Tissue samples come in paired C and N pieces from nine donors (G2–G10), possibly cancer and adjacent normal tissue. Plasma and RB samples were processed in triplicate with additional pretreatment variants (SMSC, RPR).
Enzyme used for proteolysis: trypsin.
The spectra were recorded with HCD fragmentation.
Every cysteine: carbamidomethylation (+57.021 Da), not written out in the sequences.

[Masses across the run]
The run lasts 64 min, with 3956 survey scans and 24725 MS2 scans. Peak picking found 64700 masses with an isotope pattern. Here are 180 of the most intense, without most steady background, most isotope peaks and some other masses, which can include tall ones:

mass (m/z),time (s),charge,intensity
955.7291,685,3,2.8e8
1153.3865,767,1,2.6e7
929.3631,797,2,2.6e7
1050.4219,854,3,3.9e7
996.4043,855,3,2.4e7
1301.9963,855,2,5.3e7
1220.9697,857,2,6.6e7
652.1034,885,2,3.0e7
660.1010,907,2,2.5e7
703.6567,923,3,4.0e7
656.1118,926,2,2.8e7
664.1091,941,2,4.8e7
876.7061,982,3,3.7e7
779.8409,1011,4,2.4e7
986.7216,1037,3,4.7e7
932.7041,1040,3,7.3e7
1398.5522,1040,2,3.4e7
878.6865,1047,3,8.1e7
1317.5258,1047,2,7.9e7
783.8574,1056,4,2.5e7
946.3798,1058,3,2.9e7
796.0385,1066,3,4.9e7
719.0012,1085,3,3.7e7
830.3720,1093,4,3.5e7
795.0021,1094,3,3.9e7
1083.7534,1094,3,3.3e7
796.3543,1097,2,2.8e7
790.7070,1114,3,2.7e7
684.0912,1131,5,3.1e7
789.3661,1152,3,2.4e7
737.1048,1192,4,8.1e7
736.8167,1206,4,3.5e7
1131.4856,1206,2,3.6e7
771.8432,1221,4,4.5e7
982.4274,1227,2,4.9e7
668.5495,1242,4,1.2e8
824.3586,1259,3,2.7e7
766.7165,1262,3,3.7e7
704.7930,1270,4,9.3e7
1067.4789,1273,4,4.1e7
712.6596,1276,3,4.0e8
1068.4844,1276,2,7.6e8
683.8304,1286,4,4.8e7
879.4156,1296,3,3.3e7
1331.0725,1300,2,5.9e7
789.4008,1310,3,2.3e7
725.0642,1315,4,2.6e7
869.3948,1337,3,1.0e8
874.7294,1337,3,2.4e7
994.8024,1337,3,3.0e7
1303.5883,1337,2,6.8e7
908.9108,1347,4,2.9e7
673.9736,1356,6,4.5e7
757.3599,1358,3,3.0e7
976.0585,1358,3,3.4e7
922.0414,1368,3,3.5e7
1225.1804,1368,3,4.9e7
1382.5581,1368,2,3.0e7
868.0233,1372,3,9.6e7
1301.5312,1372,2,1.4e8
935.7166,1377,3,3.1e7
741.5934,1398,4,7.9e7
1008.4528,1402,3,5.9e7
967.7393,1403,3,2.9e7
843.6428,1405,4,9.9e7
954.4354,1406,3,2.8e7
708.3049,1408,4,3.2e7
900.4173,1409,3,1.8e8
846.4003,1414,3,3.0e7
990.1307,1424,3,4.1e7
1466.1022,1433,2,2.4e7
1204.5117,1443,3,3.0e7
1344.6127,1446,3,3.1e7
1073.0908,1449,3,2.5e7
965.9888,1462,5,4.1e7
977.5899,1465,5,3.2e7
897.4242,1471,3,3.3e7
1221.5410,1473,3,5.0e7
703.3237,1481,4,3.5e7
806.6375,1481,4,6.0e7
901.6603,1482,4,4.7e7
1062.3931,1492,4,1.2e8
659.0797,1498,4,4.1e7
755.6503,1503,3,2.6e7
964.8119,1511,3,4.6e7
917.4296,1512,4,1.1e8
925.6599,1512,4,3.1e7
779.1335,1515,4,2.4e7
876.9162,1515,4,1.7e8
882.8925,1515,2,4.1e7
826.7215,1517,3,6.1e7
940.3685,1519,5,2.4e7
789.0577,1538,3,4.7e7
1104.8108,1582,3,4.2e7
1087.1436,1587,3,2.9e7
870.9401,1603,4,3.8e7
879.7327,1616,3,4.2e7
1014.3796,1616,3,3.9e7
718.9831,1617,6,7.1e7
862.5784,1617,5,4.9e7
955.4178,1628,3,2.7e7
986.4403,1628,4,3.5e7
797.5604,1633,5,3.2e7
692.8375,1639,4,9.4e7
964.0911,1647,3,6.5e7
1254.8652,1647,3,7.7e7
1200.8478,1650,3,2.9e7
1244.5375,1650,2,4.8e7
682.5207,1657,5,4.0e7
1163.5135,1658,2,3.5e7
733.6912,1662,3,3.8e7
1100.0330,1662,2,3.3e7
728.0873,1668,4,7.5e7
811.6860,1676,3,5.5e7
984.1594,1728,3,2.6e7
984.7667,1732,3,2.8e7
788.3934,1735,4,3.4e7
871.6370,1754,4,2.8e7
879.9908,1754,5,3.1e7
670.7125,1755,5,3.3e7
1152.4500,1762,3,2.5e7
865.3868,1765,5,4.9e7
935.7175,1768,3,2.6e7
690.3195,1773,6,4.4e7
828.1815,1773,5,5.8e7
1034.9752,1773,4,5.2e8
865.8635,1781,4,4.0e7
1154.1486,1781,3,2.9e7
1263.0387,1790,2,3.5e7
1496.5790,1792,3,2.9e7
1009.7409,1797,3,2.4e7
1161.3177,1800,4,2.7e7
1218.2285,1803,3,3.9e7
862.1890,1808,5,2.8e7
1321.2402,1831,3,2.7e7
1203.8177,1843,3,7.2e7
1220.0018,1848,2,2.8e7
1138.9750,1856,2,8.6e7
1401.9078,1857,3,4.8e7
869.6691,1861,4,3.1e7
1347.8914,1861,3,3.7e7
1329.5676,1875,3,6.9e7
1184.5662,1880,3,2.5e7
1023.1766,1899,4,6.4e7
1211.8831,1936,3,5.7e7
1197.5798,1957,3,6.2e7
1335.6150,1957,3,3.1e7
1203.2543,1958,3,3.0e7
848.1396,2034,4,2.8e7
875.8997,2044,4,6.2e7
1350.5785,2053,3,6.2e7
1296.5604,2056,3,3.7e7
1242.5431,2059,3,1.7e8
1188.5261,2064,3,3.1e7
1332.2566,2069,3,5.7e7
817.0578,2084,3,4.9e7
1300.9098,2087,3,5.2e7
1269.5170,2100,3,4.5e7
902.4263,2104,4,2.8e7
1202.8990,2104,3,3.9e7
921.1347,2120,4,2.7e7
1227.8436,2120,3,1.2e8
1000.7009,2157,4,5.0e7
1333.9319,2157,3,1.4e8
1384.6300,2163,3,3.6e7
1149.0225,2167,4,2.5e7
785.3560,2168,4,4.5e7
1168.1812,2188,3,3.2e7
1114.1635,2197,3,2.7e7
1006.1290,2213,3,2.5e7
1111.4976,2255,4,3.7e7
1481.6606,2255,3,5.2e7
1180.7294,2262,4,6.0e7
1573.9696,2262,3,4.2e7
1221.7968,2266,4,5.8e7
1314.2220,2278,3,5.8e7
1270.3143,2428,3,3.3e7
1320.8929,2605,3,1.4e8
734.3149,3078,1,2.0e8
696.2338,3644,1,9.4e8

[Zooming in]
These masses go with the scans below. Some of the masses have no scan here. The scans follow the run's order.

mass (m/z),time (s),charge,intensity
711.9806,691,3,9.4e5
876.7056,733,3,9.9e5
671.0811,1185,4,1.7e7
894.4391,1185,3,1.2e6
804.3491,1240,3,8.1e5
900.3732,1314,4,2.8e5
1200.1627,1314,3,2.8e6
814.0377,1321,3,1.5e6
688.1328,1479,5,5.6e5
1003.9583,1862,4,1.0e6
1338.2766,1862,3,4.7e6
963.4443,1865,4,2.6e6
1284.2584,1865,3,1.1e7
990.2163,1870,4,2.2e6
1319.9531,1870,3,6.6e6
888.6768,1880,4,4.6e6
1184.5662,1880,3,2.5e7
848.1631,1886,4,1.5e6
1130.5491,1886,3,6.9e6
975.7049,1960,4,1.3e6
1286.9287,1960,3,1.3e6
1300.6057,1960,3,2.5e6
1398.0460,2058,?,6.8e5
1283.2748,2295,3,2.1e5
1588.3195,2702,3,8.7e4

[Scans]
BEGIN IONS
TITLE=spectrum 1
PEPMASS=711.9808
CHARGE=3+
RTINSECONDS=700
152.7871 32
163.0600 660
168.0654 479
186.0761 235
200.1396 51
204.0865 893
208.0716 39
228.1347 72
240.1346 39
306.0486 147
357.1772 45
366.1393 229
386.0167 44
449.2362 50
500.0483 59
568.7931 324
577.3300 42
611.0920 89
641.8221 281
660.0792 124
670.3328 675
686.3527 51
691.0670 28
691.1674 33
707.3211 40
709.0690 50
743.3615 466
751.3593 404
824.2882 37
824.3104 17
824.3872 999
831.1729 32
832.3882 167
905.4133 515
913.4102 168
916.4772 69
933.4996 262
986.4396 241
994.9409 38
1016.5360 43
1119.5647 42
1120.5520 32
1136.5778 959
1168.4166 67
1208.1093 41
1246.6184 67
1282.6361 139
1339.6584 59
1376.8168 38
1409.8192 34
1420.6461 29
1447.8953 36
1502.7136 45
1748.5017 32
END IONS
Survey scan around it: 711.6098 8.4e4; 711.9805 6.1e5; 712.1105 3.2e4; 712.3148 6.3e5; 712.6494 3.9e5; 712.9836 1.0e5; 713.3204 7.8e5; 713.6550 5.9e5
Sequence: NLEKN[+1200.4280]STK (probable, 90%)
Matched peaks: y4 (449.2362) | y5 (577.3300) | b2 (228.1347) | b3 (357.1772) | b6 (686.3527) | a2 (200.1396) | oxonium HexNAc-2H2O (168.0654) | oxonium HexNAc-H2O (186.0761) | oxonium HexNAc (204.0865) | oxonium HexHexNAc (366.1393) | Y1++ (568.7931) | Y1+Fuc++ (641.8221) | Y2++ (670.3328) | Y2+Fuc++ (743.3615) | Y3++ (751.3593) | Y4++ (832.3882) | Y5++ (913.4102) | Y0 (933.4996) | Y1 (1136.5778) | Y1+Fuc (1282.6361) | Y2 (1339.6584)

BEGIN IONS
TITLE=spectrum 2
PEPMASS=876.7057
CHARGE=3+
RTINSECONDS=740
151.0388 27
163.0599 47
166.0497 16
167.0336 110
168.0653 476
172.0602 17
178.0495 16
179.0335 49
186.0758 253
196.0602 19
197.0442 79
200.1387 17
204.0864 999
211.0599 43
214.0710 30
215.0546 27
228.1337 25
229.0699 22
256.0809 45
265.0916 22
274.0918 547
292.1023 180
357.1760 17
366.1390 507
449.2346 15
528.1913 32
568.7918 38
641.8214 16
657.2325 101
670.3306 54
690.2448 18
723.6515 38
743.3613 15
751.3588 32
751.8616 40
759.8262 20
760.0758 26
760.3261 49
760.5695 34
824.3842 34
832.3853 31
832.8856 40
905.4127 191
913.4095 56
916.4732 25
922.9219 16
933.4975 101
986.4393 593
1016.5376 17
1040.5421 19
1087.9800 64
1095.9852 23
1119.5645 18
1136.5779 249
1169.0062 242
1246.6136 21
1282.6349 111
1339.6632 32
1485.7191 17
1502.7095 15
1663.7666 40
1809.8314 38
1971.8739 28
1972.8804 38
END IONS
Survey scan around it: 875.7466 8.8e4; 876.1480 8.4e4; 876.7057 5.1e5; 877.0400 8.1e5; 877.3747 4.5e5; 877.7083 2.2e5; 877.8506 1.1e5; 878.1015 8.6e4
Sequence: NLEKN[+1694.6027]STK (probable, 90%)
Matched peaks: y4 (449.2346) | b2 (228.1337) | b3 (357.1760) | a2 (200.1387) | oxonium HexNAc-2H2O (168.0653) | oxonium HexNAc-H2O (186.0758) | oxonium HexNAc (204.0864) | oxonium NeuAc-H2O (274.0918) | oxonium NeuAc (292.1023) | oxonium HexHexNAc (366.1390) | oxonium Hex2HexNAc (528.1913) | Y1++ (568.7918) | Y1+Fuc++ (641.8214) | oxonium HexHexNAcNeuAc (657.2325) | Y2++ (670.3306) | Y2+Fuc++ (743.3613) | Y3++ (751.3588) | Y4++ (832.3853) | Y5++ (913.4095) | Y0 (933.4975) | Y1 (1136.5779) | Y1+Fuc (1282.6349) | Y2 (1339.6632) | Y2+Fuc (1485.7191) | Y4 (1663.7666) | Y3++ isotope (751.8616) | Y4++ isotope (832.8856)

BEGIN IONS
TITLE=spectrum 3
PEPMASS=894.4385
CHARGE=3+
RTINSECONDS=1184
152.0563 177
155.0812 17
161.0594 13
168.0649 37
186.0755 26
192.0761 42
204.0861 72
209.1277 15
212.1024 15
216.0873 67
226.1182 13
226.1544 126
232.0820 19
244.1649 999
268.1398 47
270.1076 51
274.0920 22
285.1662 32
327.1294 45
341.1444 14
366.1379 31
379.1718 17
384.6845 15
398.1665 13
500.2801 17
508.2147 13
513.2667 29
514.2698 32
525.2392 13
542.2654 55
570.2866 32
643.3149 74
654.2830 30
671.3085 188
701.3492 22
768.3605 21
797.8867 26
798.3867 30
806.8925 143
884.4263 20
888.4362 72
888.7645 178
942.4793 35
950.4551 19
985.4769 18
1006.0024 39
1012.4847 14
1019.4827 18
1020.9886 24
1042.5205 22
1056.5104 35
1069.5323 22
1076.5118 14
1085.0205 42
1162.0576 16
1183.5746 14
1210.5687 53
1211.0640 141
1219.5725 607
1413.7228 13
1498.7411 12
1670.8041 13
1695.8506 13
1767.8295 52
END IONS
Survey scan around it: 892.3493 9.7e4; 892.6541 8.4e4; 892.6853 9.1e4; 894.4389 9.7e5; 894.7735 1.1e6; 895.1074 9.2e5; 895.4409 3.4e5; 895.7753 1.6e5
Sequence: QRQEEPPPGPQRPDQSAAAAGPGDPK (probable, 90%)
Matched peaks: y2 (244.1649) | y5 (513.2667) | y6 (570.2866) | y12 (1069.5323) | y21++ (1006.0024) | b2 (285.1662) | b4 (542.2654) | b5 (671.3085) | b6 (768.3605) | b6++ (384.6845) | b9 (1019.4827) | b14++ (806.8925) | b18++ (985.4769) | b19++ (1020.9886) | b20++ (1056.5104) | b21++ (1085.0205) | b23++ (1162.0576) | b24++ (1219.5725) | y2-H2O (226.1544) | b2-NH3 (268.1398) | b4-NH3 (525.2392) | b5-NH3 (654.2830) | b14-H2O++ (797.8867) | b14-NH3++ (798.3867) | b19-NH3++ (1012.4847) | b21-NH3++ (1076.5118) | b24-H2O++ (1210.5687) | b24-NH3++ (1211.0640) | a4 (514.2698) | a5 (643.3149) | prec-H2O+++ (888.4362) | prec-NH3+++ (888.7645) | internal PG (155.0812) | internal GPG (212.1024) | internal PQ (226.1182) | internal PGD (270.1076) | internal GPGD (327.1294) | internal PDQ (341.1444)

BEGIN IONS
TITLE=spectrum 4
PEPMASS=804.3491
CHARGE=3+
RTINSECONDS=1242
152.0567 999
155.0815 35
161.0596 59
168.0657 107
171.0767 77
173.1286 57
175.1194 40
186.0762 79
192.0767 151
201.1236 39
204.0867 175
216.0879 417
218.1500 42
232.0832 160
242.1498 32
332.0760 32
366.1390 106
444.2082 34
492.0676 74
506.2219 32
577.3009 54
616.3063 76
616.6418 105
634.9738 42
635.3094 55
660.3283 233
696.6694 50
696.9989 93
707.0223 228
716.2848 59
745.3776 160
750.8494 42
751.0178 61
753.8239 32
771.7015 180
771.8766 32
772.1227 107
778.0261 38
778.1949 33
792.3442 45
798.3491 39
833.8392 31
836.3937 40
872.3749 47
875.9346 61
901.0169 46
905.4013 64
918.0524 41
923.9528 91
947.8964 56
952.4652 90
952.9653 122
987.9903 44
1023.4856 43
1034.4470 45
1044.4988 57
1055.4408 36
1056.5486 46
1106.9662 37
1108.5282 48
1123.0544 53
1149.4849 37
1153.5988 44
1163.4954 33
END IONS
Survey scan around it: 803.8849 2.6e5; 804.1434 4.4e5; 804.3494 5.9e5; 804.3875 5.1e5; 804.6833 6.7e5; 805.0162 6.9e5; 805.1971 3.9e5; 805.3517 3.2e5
Sequence: LSTSQDAACKDAEECPETAEAK (probable, 90%)
Matched peaks: y2 (218.1500) | y7 (745.3776) | y8 (905.4013) | y9 (1034.4470) | y10 (1163.4954) | y17++ (947.8964) | y19++ (1055.4408) | y21++ (1149.4849) | b2 (201.1236) | b14++ (753.8239) | b15++ (833.8392) | a2 (173.1286) | prec-H2O+++ (798.3491)

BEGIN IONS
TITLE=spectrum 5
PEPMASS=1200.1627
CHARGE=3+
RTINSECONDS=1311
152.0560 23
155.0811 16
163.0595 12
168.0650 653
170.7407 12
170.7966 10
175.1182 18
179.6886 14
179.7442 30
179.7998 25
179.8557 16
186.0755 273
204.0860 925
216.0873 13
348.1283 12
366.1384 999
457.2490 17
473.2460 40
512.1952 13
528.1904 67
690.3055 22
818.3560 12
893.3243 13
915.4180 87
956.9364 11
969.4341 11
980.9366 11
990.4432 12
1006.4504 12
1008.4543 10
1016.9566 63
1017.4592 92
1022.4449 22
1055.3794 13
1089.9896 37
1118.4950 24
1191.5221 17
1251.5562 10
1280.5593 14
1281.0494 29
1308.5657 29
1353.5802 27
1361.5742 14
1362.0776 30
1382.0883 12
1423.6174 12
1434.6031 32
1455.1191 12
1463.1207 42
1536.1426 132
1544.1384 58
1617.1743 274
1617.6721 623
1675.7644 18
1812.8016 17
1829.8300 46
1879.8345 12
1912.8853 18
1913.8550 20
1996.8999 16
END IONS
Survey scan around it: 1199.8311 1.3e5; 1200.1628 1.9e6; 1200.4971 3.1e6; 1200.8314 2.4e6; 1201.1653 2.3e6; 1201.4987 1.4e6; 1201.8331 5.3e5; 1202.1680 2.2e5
Sequence: GPPGVNGTQGFQGCPGQR with an N-glycan of about 1785 Da, composition not settled (probable, 90%)
Matched peaks: y1 (175.1182) | y4 (457.2490) | y9 (1006.4504) | b2 (155.0811) | oxonium HexNAc-2H2O (168.0650) | oxonium HexNAc-H2O (186.0755) | oxonium HexNAc (204.0860) | oxonium HexHexNAc (366.1384) | oxonium Hex2HexNAc (528.1904) | Y3++ (1191.5221) | Y5++ (1353.5802)

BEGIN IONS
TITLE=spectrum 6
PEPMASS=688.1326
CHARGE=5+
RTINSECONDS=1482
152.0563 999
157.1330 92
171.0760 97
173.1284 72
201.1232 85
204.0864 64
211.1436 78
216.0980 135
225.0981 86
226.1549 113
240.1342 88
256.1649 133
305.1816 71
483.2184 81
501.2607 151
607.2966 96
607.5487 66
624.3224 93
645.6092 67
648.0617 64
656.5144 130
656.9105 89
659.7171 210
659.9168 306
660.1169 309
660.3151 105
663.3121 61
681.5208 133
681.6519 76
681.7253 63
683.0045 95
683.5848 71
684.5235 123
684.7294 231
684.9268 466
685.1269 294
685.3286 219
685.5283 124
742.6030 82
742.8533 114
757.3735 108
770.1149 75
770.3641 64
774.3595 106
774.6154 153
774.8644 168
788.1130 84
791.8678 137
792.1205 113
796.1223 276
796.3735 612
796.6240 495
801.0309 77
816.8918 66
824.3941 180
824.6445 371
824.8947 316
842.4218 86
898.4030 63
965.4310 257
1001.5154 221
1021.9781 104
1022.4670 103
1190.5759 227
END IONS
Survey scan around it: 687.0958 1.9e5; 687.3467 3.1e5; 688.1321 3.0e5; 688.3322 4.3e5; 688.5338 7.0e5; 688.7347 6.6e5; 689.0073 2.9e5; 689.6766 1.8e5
Sequence: AALSQKPLNNNNEDDEGISHVPKPYGNNDSAK (possible, 60%)
Matched peaks: y3 (305.1816) | y9 (965.4310) | y9++ (483.2184) | y11 (1190.5759) | y14++ (757.3735) | y16++ (842.4218) | y19++ (1021.9781) | y19+++ (681.6519) | y30^5 (659.7171) | b3 (256.1649) | y2-NH3 (201.1232) | b12-H2O++ (624.3224) | prec-H2O^5 (684.5235) | prec-NH3^5 (684.7294) | y30^5 isotope (659.9168) | y30^5 2nd isotope (660.1169) | y30^5 3rd isotope (660.3151) | prec-NH3^5 isotope (684.9268) | prec-NH3^5 2nd isotope (685.1269) | prec-NH3^5 3rd isotope (685.3286)

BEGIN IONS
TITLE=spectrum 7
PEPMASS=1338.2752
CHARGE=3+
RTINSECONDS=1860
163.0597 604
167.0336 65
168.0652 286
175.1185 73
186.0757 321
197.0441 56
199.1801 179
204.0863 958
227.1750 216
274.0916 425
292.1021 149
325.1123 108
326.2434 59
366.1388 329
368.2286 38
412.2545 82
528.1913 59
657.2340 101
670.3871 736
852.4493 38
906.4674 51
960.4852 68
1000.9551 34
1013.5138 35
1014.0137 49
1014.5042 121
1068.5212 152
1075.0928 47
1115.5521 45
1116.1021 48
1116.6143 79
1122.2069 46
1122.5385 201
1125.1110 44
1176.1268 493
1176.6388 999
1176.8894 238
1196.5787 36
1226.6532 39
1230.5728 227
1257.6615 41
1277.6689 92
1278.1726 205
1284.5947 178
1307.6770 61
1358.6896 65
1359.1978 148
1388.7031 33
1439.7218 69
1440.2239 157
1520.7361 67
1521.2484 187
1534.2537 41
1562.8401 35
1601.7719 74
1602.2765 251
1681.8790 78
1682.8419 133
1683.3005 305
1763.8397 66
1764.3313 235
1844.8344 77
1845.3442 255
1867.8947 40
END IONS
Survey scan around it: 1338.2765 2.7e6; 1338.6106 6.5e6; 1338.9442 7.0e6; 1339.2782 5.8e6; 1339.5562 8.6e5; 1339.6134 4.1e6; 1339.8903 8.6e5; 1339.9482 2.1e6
Sequence: IIVPLNNRENISDPTSPLR, glycosylated (about 1865 Da of glycan, composition uncertain) (probable, 90%)
Matched peaks: y1 (175.1185) | y6 (670.3871) | b2 (227.1750) | b3 (326.2434) | y3-NH3 (368.2286) | a2 (199.1801) | oxonium HexNAc-2H2O (168.0652) | oxonium HexNAc-H2O (186.0757) | oxonium HexNAc (204.0863) | oxonium HexHexNAc (366.1388) | oxonium Hex2HexNAc (528.1913) | Y1++ (1176.1268) | Y2++ (1277.6689) | Y3++ (1358.6896) | Y4++ (1439.7218) | Y5++ (1520.7361) | Y1++ isotope (1176.6388) | Y2++ isotope (1278.1726) | Y3++ isotope (1359.1978) | Y4++ isotope (1440.2239) | Y5++ isotope (1521.2484)

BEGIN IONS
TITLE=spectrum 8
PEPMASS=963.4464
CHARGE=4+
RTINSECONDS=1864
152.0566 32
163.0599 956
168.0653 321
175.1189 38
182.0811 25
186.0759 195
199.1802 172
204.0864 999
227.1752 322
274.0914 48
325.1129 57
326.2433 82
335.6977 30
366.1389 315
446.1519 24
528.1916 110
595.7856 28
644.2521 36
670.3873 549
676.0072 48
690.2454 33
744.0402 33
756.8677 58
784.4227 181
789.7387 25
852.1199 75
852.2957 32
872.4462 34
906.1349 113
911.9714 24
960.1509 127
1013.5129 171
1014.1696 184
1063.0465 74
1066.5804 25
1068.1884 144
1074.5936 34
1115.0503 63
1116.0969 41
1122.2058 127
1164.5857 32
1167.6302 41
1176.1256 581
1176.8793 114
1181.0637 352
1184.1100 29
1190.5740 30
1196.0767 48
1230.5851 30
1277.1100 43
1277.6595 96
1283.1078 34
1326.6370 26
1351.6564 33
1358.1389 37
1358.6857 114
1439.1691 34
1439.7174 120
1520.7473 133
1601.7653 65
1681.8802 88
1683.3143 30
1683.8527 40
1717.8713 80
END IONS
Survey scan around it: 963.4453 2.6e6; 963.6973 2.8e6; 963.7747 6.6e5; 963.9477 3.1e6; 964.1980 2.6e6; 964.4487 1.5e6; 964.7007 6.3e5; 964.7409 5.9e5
Sequence: IIVPLNNRENISDPTSPLR carrying about 1703 Da of N-glycan of unsettled composition (probable, 90%)
Matched peaks: y1 (175.1189) | y6 (670.3873) | y6++ (335.6977) | y8 (872.4462) | y16++ (911.9714) | b2 (227.1752) | b3 (326.2433) | a2 (199.1802) | oxonium HexNAc-2H2O (168.0653) | oxonium HexNAc-H2O (186.0759) | oxonium HexNAc (204.0864) | oxonium HexHexNAc (366.1389) | oxonium Hex2HexNAc (528.1916) | Y1+++ (784.4227) | Y2+++ (852.1199) | Y3+++ (906.1349) | Y4+++ (960.1509) | Y5+++ (1014.1696) | Y0++ (1074.5936) | Y1++ (1176.1256) | Y2++ (1277.6595) | Y3++ (1358.6857) | Y4++ (1439.7174) | Y5++ (1520.7473)

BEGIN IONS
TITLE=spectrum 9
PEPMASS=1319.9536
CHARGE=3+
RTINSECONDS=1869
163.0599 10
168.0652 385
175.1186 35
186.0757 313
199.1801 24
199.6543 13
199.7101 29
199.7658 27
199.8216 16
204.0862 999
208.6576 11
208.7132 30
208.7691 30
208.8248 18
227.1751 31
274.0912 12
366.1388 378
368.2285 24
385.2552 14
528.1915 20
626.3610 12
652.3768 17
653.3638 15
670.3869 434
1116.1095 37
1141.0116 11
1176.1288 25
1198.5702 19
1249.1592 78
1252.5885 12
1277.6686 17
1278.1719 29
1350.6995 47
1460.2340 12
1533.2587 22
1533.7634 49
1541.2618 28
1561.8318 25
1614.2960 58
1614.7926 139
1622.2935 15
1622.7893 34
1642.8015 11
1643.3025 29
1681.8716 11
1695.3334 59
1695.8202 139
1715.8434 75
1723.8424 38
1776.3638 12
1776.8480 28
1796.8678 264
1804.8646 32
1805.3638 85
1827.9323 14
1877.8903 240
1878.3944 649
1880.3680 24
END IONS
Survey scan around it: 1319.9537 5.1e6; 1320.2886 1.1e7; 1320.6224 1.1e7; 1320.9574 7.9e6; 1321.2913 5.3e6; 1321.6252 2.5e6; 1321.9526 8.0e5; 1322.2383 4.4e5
Sequence: IIVPLNNREN[+1809.6661]ISDPTSPLR (probable, 90%)
Matched peaks: y1 (175.1186) | y3 (385.2552) | y6 (670.3869) | b2 (227.1751) | y3-NH3 (368.2285) | y6-H2O (652.3768) | y6-NH3 (653.3638) | a2 (199.1801) | oxonium HexNAc-2H2O (168.0652) | oxonium HexNAc-H2O (186.0757) | oxonium HexNAc (204.0862) | oxonium HexHexNAc (366.1388) | oxonium Hex2HexNAc (528.1915) | Y1++ (1176.1288) | Y1+Fuc++ (1249.1592) | Y2++ (1277.6686) | Y2+Fuc++ (1350.6995) | Y2++ isotope (1278.1719)

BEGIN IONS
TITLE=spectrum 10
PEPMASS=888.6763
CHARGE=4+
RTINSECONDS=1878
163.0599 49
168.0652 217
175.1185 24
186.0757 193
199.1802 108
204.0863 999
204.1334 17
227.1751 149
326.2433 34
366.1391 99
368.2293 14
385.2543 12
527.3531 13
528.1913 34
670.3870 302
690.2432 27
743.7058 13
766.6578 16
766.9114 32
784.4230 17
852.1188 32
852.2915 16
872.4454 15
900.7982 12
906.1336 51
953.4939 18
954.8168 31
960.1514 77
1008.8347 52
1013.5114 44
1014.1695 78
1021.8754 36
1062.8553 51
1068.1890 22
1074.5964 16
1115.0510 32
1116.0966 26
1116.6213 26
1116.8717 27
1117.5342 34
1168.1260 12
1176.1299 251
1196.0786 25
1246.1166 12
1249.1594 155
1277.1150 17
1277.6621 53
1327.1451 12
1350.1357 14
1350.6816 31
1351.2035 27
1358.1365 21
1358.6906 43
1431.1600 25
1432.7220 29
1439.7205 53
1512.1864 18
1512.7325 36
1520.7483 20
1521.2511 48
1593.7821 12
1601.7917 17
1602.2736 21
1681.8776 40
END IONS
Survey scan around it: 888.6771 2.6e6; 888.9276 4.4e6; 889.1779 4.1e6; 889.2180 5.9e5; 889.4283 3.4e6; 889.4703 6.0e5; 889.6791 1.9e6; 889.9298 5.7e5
Sequence: IIVPLNNREN[+1403.5073]ISDPTSPLR (probable, 90%)
Matched peaks: y1 (175.1185) | y3 (385.2543) | y6 (670.3870) | y8 (872.4454) | b2 (227.1751) | b3 (326.2433) | y3-NH3 (368.2293) | a2 (199.1802) | oxonium HexNAc-2H2O (168.0652) | oxonium HexNAc-H2O (186.0757) | oxonium HexNAc (204.0863) | oxonium HexHexNAc (366.1391) | oxonium Hex2HexNAc (528.1913) | Y1+++ (784.4230) | Y2+++ (852.1188) | Y2+Fuc+++ (900.7982) | Y3+++ (906.1336) | Y4+++ (960.1514) | Y5+++ (1014.1695) | Y0++ (1074.5964) | Y1++ (1176.1299) | Y1+Fuc++ (1249.1594) | Y2++ (1277.6621) | Y3++ (1358.6906) | Y4++ (1439.7205) | Y5++ (1520.7483) | Y5++ isotope (1521.2511)

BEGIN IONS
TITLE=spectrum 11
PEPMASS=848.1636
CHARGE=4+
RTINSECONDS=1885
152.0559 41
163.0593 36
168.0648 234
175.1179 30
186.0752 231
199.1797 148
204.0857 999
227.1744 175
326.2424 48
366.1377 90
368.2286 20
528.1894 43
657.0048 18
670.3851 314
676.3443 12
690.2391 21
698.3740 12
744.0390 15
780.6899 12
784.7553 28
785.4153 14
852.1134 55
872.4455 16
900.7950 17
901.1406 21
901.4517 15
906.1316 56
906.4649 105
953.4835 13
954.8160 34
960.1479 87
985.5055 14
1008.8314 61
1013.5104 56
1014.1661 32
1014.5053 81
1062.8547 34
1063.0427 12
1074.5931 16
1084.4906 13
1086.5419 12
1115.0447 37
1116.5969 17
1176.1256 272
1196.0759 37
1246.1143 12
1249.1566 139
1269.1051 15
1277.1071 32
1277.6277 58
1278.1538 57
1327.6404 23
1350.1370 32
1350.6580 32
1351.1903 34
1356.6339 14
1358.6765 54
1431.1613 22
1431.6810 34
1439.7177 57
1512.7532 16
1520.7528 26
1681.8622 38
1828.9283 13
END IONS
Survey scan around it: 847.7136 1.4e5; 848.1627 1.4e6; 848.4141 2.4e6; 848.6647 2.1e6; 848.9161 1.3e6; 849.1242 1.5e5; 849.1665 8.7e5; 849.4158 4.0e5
Sequence: IIVPLNNREN[+1241.4545]ISDPTSPLR (probable, 90%)
Matched peaks: y1 (175.1179) | y6 (670.3851) | y7 (785.4153) | y8 (872.4455) | b2 (227.1744) | b3 (326.2424) | y3-NH3 (368.2286) | a2 (199.1797) | oxonium HexNAc-2H2O (168.0648) | oxonium HexNAc-H2O (186.0752) | oxonium HexNAc (204.0857) | oxonium HexHexNAc (366.1377) | oxonium Hex2HexNAc (528.1894) | Y2+++ (852.1134) | Y2+Fuc+++ (900.7950) | Y3+++ (906.1316) | Y4+++ (960.1479) | Y5+++ (1014.1661) | Y0++ (1074.5931) | Y1++ (1176.1256) | Y1+Fuc++ (1249.1566) | Y4++ (1439.7177) | Y5++ (1520.7528) | Y3+++ isotope (906.4649) | Y5+++ isotope (1014.5053)

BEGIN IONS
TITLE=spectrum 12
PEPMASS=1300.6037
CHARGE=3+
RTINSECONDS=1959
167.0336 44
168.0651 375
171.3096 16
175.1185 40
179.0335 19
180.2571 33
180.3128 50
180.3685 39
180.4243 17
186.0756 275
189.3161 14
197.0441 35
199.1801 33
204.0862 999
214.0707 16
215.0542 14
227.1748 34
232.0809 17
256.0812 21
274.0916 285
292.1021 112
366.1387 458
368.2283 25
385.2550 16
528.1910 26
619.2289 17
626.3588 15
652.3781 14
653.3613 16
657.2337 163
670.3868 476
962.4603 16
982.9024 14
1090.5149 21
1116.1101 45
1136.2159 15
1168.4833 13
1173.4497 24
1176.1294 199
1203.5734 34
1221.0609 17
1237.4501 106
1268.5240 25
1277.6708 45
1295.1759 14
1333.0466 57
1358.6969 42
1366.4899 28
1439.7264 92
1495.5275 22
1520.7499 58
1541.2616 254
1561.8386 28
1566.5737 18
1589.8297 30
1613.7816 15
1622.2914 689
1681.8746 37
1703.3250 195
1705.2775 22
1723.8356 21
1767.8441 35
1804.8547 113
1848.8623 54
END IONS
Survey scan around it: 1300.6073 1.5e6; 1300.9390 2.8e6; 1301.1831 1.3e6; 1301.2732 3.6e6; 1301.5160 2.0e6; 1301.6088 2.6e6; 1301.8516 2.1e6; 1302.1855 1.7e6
Sequence: IIVPLNNREN[+1751.6242]ISDPTSPLR (probable, 90%)
Matched peaks: y1 (175.1185) | y3 (385.2550) | y6 (670.3868) | b2 (227.1748) | y3-NH3 (368.2283) | y6-H2O (652.3781) | y6-NH3 (653.3613) | a2 (199.1801) | oxonium HexNAc-2H2O (168.0651) | oxonium HexNAc-H2O (186.0756) | oxonium HexNAc (204.0862) | oxonium NeuAc-H2O (274.0916) | oxonium NeuAc (292.1021) | oxonium HexHexNAc (366.1387) | oxonium Hex2HexNAc (528.1910) | oxonium HexHexNAcNeuAc (657.2337) | Y1++ (1176.1294) | Y2++ (1277.6708) | Y3++ (1358.6969) | Y4++ (1439.7264) | Y5++ (1520.7499)

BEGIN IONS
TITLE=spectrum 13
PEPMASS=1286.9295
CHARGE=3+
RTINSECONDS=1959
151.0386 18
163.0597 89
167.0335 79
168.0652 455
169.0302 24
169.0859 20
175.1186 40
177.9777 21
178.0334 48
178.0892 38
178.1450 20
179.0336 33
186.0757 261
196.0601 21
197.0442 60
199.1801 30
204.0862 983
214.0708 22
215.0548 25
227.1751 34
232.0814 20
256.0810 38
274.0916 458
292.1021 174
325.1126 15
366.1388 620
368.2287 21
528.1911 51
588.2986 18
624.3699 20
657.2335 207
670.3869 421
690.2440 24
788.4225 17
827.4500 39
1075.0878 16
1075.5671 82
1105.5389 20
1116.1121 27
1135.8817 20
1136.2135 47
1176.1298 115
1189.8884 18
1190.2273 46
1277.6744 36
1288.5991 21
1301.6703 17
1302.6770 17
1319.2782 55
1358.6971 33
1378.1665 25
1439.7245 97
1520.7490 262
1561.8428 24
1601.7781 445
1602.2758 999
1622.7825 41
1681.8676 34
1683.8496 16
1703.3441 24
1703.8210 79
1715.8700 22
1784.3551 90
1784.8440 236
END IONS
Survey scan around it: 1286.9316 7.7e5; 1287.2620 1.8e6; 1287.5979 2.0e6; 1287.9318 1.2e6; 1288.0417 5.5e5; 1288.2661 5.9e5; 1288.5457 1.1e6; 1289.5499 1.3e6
Sequence: IIVPLNNREN[+1710.5977]ISDPTSPLR (probable, 90%)
Matched peaks: y1 (175.1186) | y6 (670.3869) | b2 (227.1751) | b14++ (788.4225) | y3-NH3 (368.2287) | a2 (199.1801) | oxonium HexNAc-2H2O (168.0652) | oxonium HexNAc-H2O (186.0757) | oxonium HexNAc (204.0862) | oxonium NeuAc-H2O (274.0916) | oxonium NeuAc (292.1021) | oxonium HexHexNAc (366.1388) | oxonium Hex2HexNAc (528.1911) | oxonium HexHexNAcNeuAc (657.2335) | Y1++ (1176.1298) | Y2++ (1277.6744) | Y3++ (1358.6971) | Y4++ (1439.7245) | Y5++ (1520.7490)

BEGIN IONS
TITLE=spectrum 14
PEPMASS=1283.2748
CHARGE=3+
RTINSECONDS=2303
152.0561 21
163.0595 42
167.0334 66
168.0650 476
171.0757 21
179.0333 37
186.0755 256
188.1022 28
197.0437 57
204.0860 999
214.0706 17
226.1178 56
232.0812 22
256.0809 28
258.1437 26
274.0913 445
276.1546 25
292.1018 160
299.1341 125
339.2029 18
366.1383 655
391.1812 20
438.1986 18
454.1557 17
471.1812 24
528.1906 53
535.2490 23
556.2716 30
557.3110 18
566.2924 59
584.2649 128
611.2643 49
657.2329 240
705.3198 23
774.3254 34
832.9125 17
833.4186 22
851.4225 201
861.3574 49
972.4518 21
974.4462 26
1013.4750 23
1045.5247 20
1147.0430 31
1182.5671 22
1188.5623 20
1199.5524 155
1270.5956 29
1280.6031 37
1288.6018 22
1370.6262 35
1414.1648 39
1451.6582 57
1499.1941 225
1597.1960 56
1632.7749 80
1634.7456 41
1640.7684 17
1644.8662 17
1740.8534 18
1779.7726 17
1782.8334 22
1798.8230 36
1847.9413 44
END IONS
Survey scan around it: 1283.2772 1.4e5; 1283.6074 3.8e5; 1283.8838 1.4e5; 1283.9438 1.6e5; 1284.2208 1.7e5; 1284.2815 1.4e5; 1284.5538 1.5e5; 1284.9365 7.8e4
Sequence: DGIP[+15.9949]GQPGLP[+15.9949]GPP[+15.9949]GPP[+15.9949]GP[+15.9949]PGP[+15.9949]PGLGGNFAPQLSYGYDEK (unlikely, 10%); or DGIP[+15.9949]GQPGLP[+15.9949]GPP[+15.9949]GP[+15.9949]PGPP[+15.9949]GP[+15.9949]PGLGGNFAPQLSYGYDEK (unlikely, 10%); or DGIP[+15.9949]GQPGLP[+15.9949]GPP[+15.9949]GP[+15.9949]PGP[+15.9949]PGPP[+15.9949]GLGGNFAPQLSYGYDEK (unlikely, 10%)
Matched peaks, assuming the first: y2 (276.1546) | y3 (391.1812) | y5 (611.2643) | y6 (774.3254) | y7 (861.3574) | y8 (974.4462) | y10 (1199.5524) | y11 (1270.5956) | y19++ (1013.4750) | y22++ (1147.0430) | y25++ (1280.6031) | y28++ (1414.1648) | y30++ (1499.1941) | y33++ (1632.7749) | b6 (584.2649) | b9 (851.4225) | b14 (1288.6018) | y17-NH3 (1798.8230) | b5-H2O (438.1986) | b9-H2O (833.4186) | a3 (258.1437) | a6 (556.2716) | internal P[+15.9949]GQ (299.1341) | internal PQL (339.2029) | internal P[+15.9949]GPP[+15.9949]GP (535.2490) | internal P[+15.9949]GQPGL (566.2924)

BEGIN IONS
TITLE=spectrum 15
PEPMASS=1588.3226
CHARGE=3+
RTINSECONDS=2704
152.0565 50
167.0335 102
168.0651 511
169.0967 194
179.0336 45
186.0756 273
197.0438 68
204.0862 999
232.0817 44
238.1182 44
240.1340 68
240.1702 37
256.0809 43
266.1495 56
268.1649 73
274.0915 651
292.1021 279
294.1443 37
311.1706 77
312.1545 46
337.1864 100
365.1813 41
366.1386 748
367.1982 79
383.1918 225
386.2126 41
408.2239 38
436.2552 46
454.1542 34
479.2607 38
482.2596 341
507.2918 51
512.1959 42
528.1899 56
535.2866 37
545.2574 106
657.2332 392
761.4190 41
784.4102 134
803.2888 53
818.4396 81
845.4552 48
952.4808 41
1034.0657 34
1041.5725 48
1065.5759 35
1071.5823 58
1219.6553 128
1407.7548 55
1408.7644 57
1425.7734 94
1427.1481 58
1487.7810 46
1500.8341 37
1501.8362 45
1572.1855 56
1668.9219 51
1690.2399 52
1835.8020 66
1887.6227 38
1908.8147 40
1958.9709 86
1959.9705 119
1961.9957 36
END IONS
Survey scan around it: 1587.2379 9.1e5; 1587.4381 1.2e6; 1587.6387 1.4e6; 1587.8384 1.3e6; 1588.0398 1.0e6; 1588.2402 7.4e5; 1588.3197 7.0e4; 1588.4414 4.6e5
Sequence: not identified

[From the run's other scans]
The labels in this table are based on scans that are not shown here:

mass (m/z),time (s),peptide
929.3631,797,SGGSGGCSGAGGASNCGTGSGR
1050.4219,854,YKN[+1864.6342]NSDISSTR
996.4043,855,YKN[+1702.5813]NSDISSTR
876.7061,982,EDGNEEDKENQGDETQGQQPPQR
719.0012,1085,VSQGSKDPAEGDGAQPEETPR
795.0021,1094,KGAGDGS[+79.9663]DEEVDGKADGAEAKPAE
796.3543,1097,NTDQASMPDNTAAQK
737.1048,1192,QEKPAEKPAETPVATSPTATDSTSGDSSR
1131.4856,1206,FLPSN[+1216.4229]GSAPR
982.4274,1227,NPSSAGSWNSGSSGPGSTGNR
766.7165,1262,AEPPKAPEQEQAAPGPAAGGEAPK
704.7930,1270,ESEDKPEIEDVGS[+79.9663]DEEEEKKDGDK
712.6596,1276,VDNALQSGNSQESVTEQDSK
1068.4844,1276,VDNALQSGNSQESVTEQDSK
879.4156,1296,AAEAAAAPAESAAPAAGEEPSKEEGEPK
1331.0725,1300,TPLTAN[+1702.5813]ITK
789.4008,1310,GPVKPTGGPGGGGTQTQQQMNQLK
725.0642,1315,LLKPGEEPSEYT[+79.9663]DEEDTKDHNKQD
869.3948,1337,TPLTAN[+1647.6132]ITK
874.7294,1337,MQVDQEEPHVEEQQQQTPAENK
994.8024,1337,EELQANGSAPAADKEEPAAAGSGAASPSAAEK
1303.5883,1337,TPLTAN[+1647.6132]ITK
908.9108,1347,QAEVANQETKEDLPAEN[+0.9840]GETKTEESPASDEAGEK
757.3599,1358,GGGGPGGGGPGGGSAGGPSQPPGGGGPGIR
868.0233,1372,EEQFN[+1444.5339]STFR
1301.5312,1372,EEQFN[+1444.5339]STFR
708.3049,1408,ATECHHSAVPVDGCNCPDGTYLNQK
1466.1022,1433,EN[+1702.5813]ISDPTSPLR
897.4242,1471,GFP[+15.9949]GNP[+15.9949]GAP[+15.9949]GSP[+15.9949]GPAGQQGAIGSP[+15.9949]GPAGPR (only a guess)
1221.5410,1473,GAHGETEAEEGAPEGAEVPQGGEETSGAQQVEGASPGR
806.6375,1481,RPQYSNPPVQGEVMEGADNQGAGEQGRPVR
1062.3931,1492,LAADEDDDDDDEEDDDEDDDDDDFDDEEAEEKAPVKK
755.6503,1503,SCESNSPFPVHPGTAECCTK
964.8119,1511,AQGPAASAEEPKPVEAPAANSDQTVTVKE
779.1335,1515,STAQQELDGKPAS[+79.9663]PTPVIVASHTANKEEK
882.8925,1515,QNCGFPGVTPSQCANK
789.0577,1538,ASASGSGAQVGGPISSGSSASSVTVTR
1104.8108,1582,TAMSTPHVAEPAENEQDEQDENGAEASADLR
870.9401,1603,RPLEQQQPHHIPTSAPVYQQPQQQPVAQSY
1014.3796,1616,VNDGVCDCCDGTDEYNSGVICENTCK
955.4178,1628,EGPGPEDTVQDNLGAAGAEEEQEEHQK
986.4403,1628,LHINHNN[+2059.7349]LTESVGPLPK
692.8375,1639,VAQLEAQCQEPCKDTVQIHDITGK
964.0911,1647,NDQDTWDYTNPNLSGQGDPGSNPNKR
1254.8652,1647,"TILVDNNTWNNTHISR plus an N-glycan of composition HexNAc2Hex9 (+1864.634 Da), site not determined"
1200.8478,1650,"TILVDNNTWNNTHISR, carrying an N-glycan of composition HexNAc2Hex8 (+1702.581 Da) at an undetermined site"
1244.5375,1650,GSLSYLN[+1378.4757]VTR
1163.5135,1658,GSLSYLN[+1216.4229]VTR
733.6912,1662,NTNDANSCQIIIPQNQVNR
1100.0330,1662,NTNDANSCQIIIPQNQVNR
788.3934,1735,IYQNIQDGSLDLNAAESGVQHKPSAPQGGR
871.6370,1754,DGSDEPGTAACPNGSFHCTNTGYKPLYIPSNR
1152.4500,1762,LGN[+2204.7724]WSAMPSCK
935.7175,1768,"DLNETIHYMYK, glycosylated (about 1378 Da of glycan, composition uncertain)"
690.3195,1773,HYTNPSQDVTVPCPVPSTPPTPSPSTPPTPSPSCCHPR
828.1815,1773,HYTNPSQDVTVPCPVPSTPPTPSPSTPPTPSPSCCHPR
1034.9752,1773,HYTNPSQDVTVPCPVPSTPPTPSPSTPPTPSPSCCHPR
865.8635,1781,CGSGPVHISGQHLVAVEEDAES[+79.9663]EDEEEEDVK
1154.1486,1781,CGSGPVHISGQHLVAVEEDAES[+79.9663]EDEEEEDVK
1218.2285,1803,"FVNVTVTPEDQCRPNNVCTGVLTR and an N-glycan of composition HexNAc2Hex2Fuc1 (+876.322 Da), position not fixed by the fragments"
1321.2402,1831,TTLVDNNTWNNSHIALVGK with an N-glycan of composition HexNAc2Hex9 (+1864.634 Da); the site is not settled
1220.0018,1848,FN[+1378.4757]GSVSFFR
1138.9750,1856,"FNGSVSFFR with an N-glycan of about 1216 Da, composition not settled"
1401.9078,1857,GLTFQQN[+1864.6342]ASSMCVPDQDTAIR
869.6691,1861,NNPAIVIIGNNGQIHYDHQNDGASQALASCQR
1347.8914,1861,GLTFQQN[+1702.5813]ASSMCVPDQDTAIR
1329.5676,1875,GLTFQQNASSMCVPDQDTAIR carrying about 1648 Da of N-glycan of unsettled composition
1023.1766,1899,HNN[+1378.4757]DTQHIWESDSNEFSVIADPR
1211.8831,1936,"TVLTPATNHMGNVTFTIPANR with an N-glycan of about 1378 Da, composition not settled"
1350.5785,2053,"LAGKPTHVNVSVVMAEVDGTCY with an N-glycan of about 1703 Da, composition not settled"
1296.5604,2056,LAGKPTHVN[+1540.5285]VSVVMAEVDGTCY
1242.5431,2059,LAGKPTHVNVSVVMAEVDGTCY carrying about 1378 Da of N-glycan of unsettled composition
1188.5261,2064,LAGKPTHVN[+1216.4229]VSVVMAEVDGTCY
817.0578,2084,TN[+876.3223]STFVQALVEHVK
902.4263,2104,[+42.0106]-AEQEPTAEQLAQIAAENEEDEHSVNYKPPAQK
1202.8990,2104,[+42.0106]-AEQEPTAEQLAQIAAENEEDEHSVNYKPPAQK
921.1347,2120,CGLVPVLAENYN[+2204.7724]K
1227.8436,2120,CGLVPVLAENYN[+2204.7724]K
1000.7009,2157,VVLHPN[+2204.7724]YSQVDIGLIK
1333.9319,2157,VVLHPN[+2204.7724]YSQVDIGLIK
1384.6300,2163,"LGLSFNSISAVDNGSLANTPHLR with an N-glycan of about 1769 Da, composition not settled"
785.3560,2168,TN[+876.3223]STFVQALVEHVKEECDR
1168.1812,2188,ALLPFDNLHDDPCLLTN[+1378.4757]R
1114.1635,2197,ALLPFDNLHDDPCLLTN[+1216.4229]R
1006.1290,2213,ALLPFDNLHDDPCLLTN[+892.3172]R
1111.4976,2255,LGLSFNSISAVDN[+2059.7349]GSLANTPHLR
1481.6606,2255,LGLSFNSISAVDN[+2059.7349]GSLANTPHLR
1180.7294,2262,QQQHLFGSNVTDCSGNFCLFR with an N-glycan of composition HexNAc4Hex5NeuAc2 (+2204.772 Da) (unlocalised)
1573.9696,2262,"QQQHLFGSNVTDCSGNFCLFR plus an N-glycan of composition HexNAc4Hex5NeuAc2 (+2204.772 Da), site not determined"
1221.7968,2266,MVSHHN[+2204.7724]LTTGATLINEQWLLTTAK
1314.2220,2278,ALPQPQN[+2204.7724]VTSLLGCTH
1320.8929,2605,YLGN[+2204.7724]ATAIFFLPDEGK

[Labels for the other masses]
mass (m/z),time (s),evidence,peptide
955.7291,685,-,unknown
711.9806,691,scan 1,NLEKN[+1200.4280]STK
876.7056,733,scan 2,NLEKN[+1694.6027]STK
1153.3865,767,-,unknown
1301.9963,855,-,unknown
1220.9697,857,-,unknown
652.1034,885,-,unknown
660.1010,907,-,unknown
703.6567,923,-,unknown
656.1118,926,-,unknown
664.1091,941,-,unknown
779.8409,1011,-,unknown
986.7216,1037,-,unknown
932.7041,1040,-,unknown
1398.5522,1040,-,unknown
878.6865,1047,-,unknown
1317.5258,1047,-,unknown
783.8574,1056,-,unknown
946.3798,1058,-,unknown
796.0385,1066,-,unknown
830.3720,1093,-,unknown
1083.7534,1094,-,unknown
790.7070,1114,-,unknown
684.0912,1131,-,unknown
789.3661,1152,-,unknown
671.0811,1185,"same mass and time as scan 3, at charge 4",QRQEEPPPGPQRPDQSAAAAGPGDPK
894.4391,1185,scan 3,QRQEEPPPGPQRPDQSAAAAGPGDPK
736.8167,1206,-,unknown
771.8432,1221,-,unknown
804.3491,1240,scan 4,LSTSQDAACKDAEECPETAEAK
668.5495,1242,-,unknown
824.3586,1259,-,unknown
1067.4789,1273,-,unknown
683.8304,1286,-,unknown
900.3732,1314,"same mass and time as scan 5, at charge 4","GPPGVNGTQGFQGCPGQR, glycosylated (about 1785 Da of glycan, composition uncertain)"
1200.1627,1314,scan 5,"GPPGVNGTQGFQGCPGQR, glycosylated (about 1785 Da of glycan, composition uncertain)"
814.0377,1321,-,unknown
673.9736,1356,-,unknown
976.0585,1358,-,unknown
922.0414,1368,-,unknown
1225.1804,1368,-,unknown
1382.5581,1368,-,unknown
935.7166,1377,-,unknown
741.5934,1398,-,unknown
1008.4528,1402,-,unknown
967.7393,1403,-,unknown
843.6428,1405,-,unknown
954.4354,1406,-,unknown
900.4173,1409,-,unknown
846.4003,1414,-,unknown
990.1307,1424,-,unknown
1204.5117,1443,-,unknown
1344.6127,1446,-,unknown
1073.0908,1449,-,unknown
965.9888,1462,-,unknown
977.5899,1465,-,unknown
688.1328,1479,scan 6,AALSQKPLNNNNEDDEGISHVPKPYGNNDSAK (uncertain)
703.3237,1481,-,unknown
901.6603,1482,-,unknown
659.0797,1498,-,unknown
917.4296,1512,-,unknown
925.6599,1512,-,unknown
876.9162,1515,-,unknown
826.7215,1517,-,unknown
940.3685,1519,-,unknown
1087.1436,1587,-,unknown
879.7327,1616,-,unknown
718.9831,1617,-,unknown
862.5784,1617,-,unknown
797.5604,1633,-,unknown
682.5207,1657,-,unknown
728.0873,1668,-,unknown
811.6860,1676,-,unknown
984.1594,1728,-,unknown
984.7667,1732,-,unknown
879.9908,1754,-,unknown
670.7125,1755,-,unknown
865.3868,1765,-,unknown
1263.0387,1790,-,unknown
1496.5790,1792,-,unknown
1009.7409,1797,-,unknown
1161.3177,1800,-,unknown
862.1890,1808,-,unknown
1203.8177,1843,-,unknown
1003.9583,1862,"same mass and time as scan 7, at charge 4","IIVPLNNRENISDPTSPLR, glycosylated (about 1865 Da of glycan, composition uncertain)"
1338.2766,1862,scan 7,"IIVPLNNRENISDPTSPLR, glycosylated (about 1865 Da of glycan, composition uncertain)"
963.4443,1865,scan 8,"IIVPLNNRENISDPTSPLR with an N-glycan of about 1703 Da, composition not settled"
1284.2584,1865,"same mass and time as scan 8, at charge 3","IIVPLNNRENISDPTSPLR, glycosylated (about 1703 Da of glycan, composition uncertain)"
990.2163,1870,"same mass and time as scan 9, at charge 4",IIVPLNNREN[+1809.6661]ISDPTSPLR
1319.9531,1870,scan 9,IIVPLNNREN[+1809.6661]ISDPTSPLR
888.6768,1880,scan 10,IIVPLNNREN[+1403.5073]ISDPTSPLR
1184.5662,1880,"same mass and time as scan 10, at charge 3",IIVPLNNREN[+1403.5073]ISDPTSPLR
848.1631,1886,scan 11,IIVPLNNREN[+1241.4545]ISDPTSPLR
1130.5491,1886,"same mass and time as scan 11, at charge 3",IIVPLNNREN[+1241.4545]ISDPTSPLR
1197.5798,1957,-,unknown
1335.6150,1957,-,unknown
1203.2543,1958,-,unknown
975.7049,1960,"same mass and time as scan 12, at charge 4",IIVPLNNREN[+1751.6242]ISDPTSPLR
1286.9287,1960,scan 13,IIVPLNNREN[+1710.5977]ISDPTSPLR
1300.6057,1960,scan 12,IIVPLNNREN[+1751.6242]ISDPTSPLR
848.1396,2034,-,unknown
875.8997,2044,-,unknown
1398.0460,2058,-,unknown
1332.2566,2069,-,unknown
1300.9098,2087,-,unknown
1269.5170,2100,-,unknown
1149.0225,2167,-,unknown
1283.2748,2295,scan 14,DGIP[+15.9949]GQPGLP[+15.9949]GPP[+15.9949]GPP[+15.9949]GP[+15.9949]PGP[+15.9949]PGLGGNFAPQLSYGYDEK (only a guess)
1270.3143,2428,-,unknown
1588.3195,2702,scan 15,unknown
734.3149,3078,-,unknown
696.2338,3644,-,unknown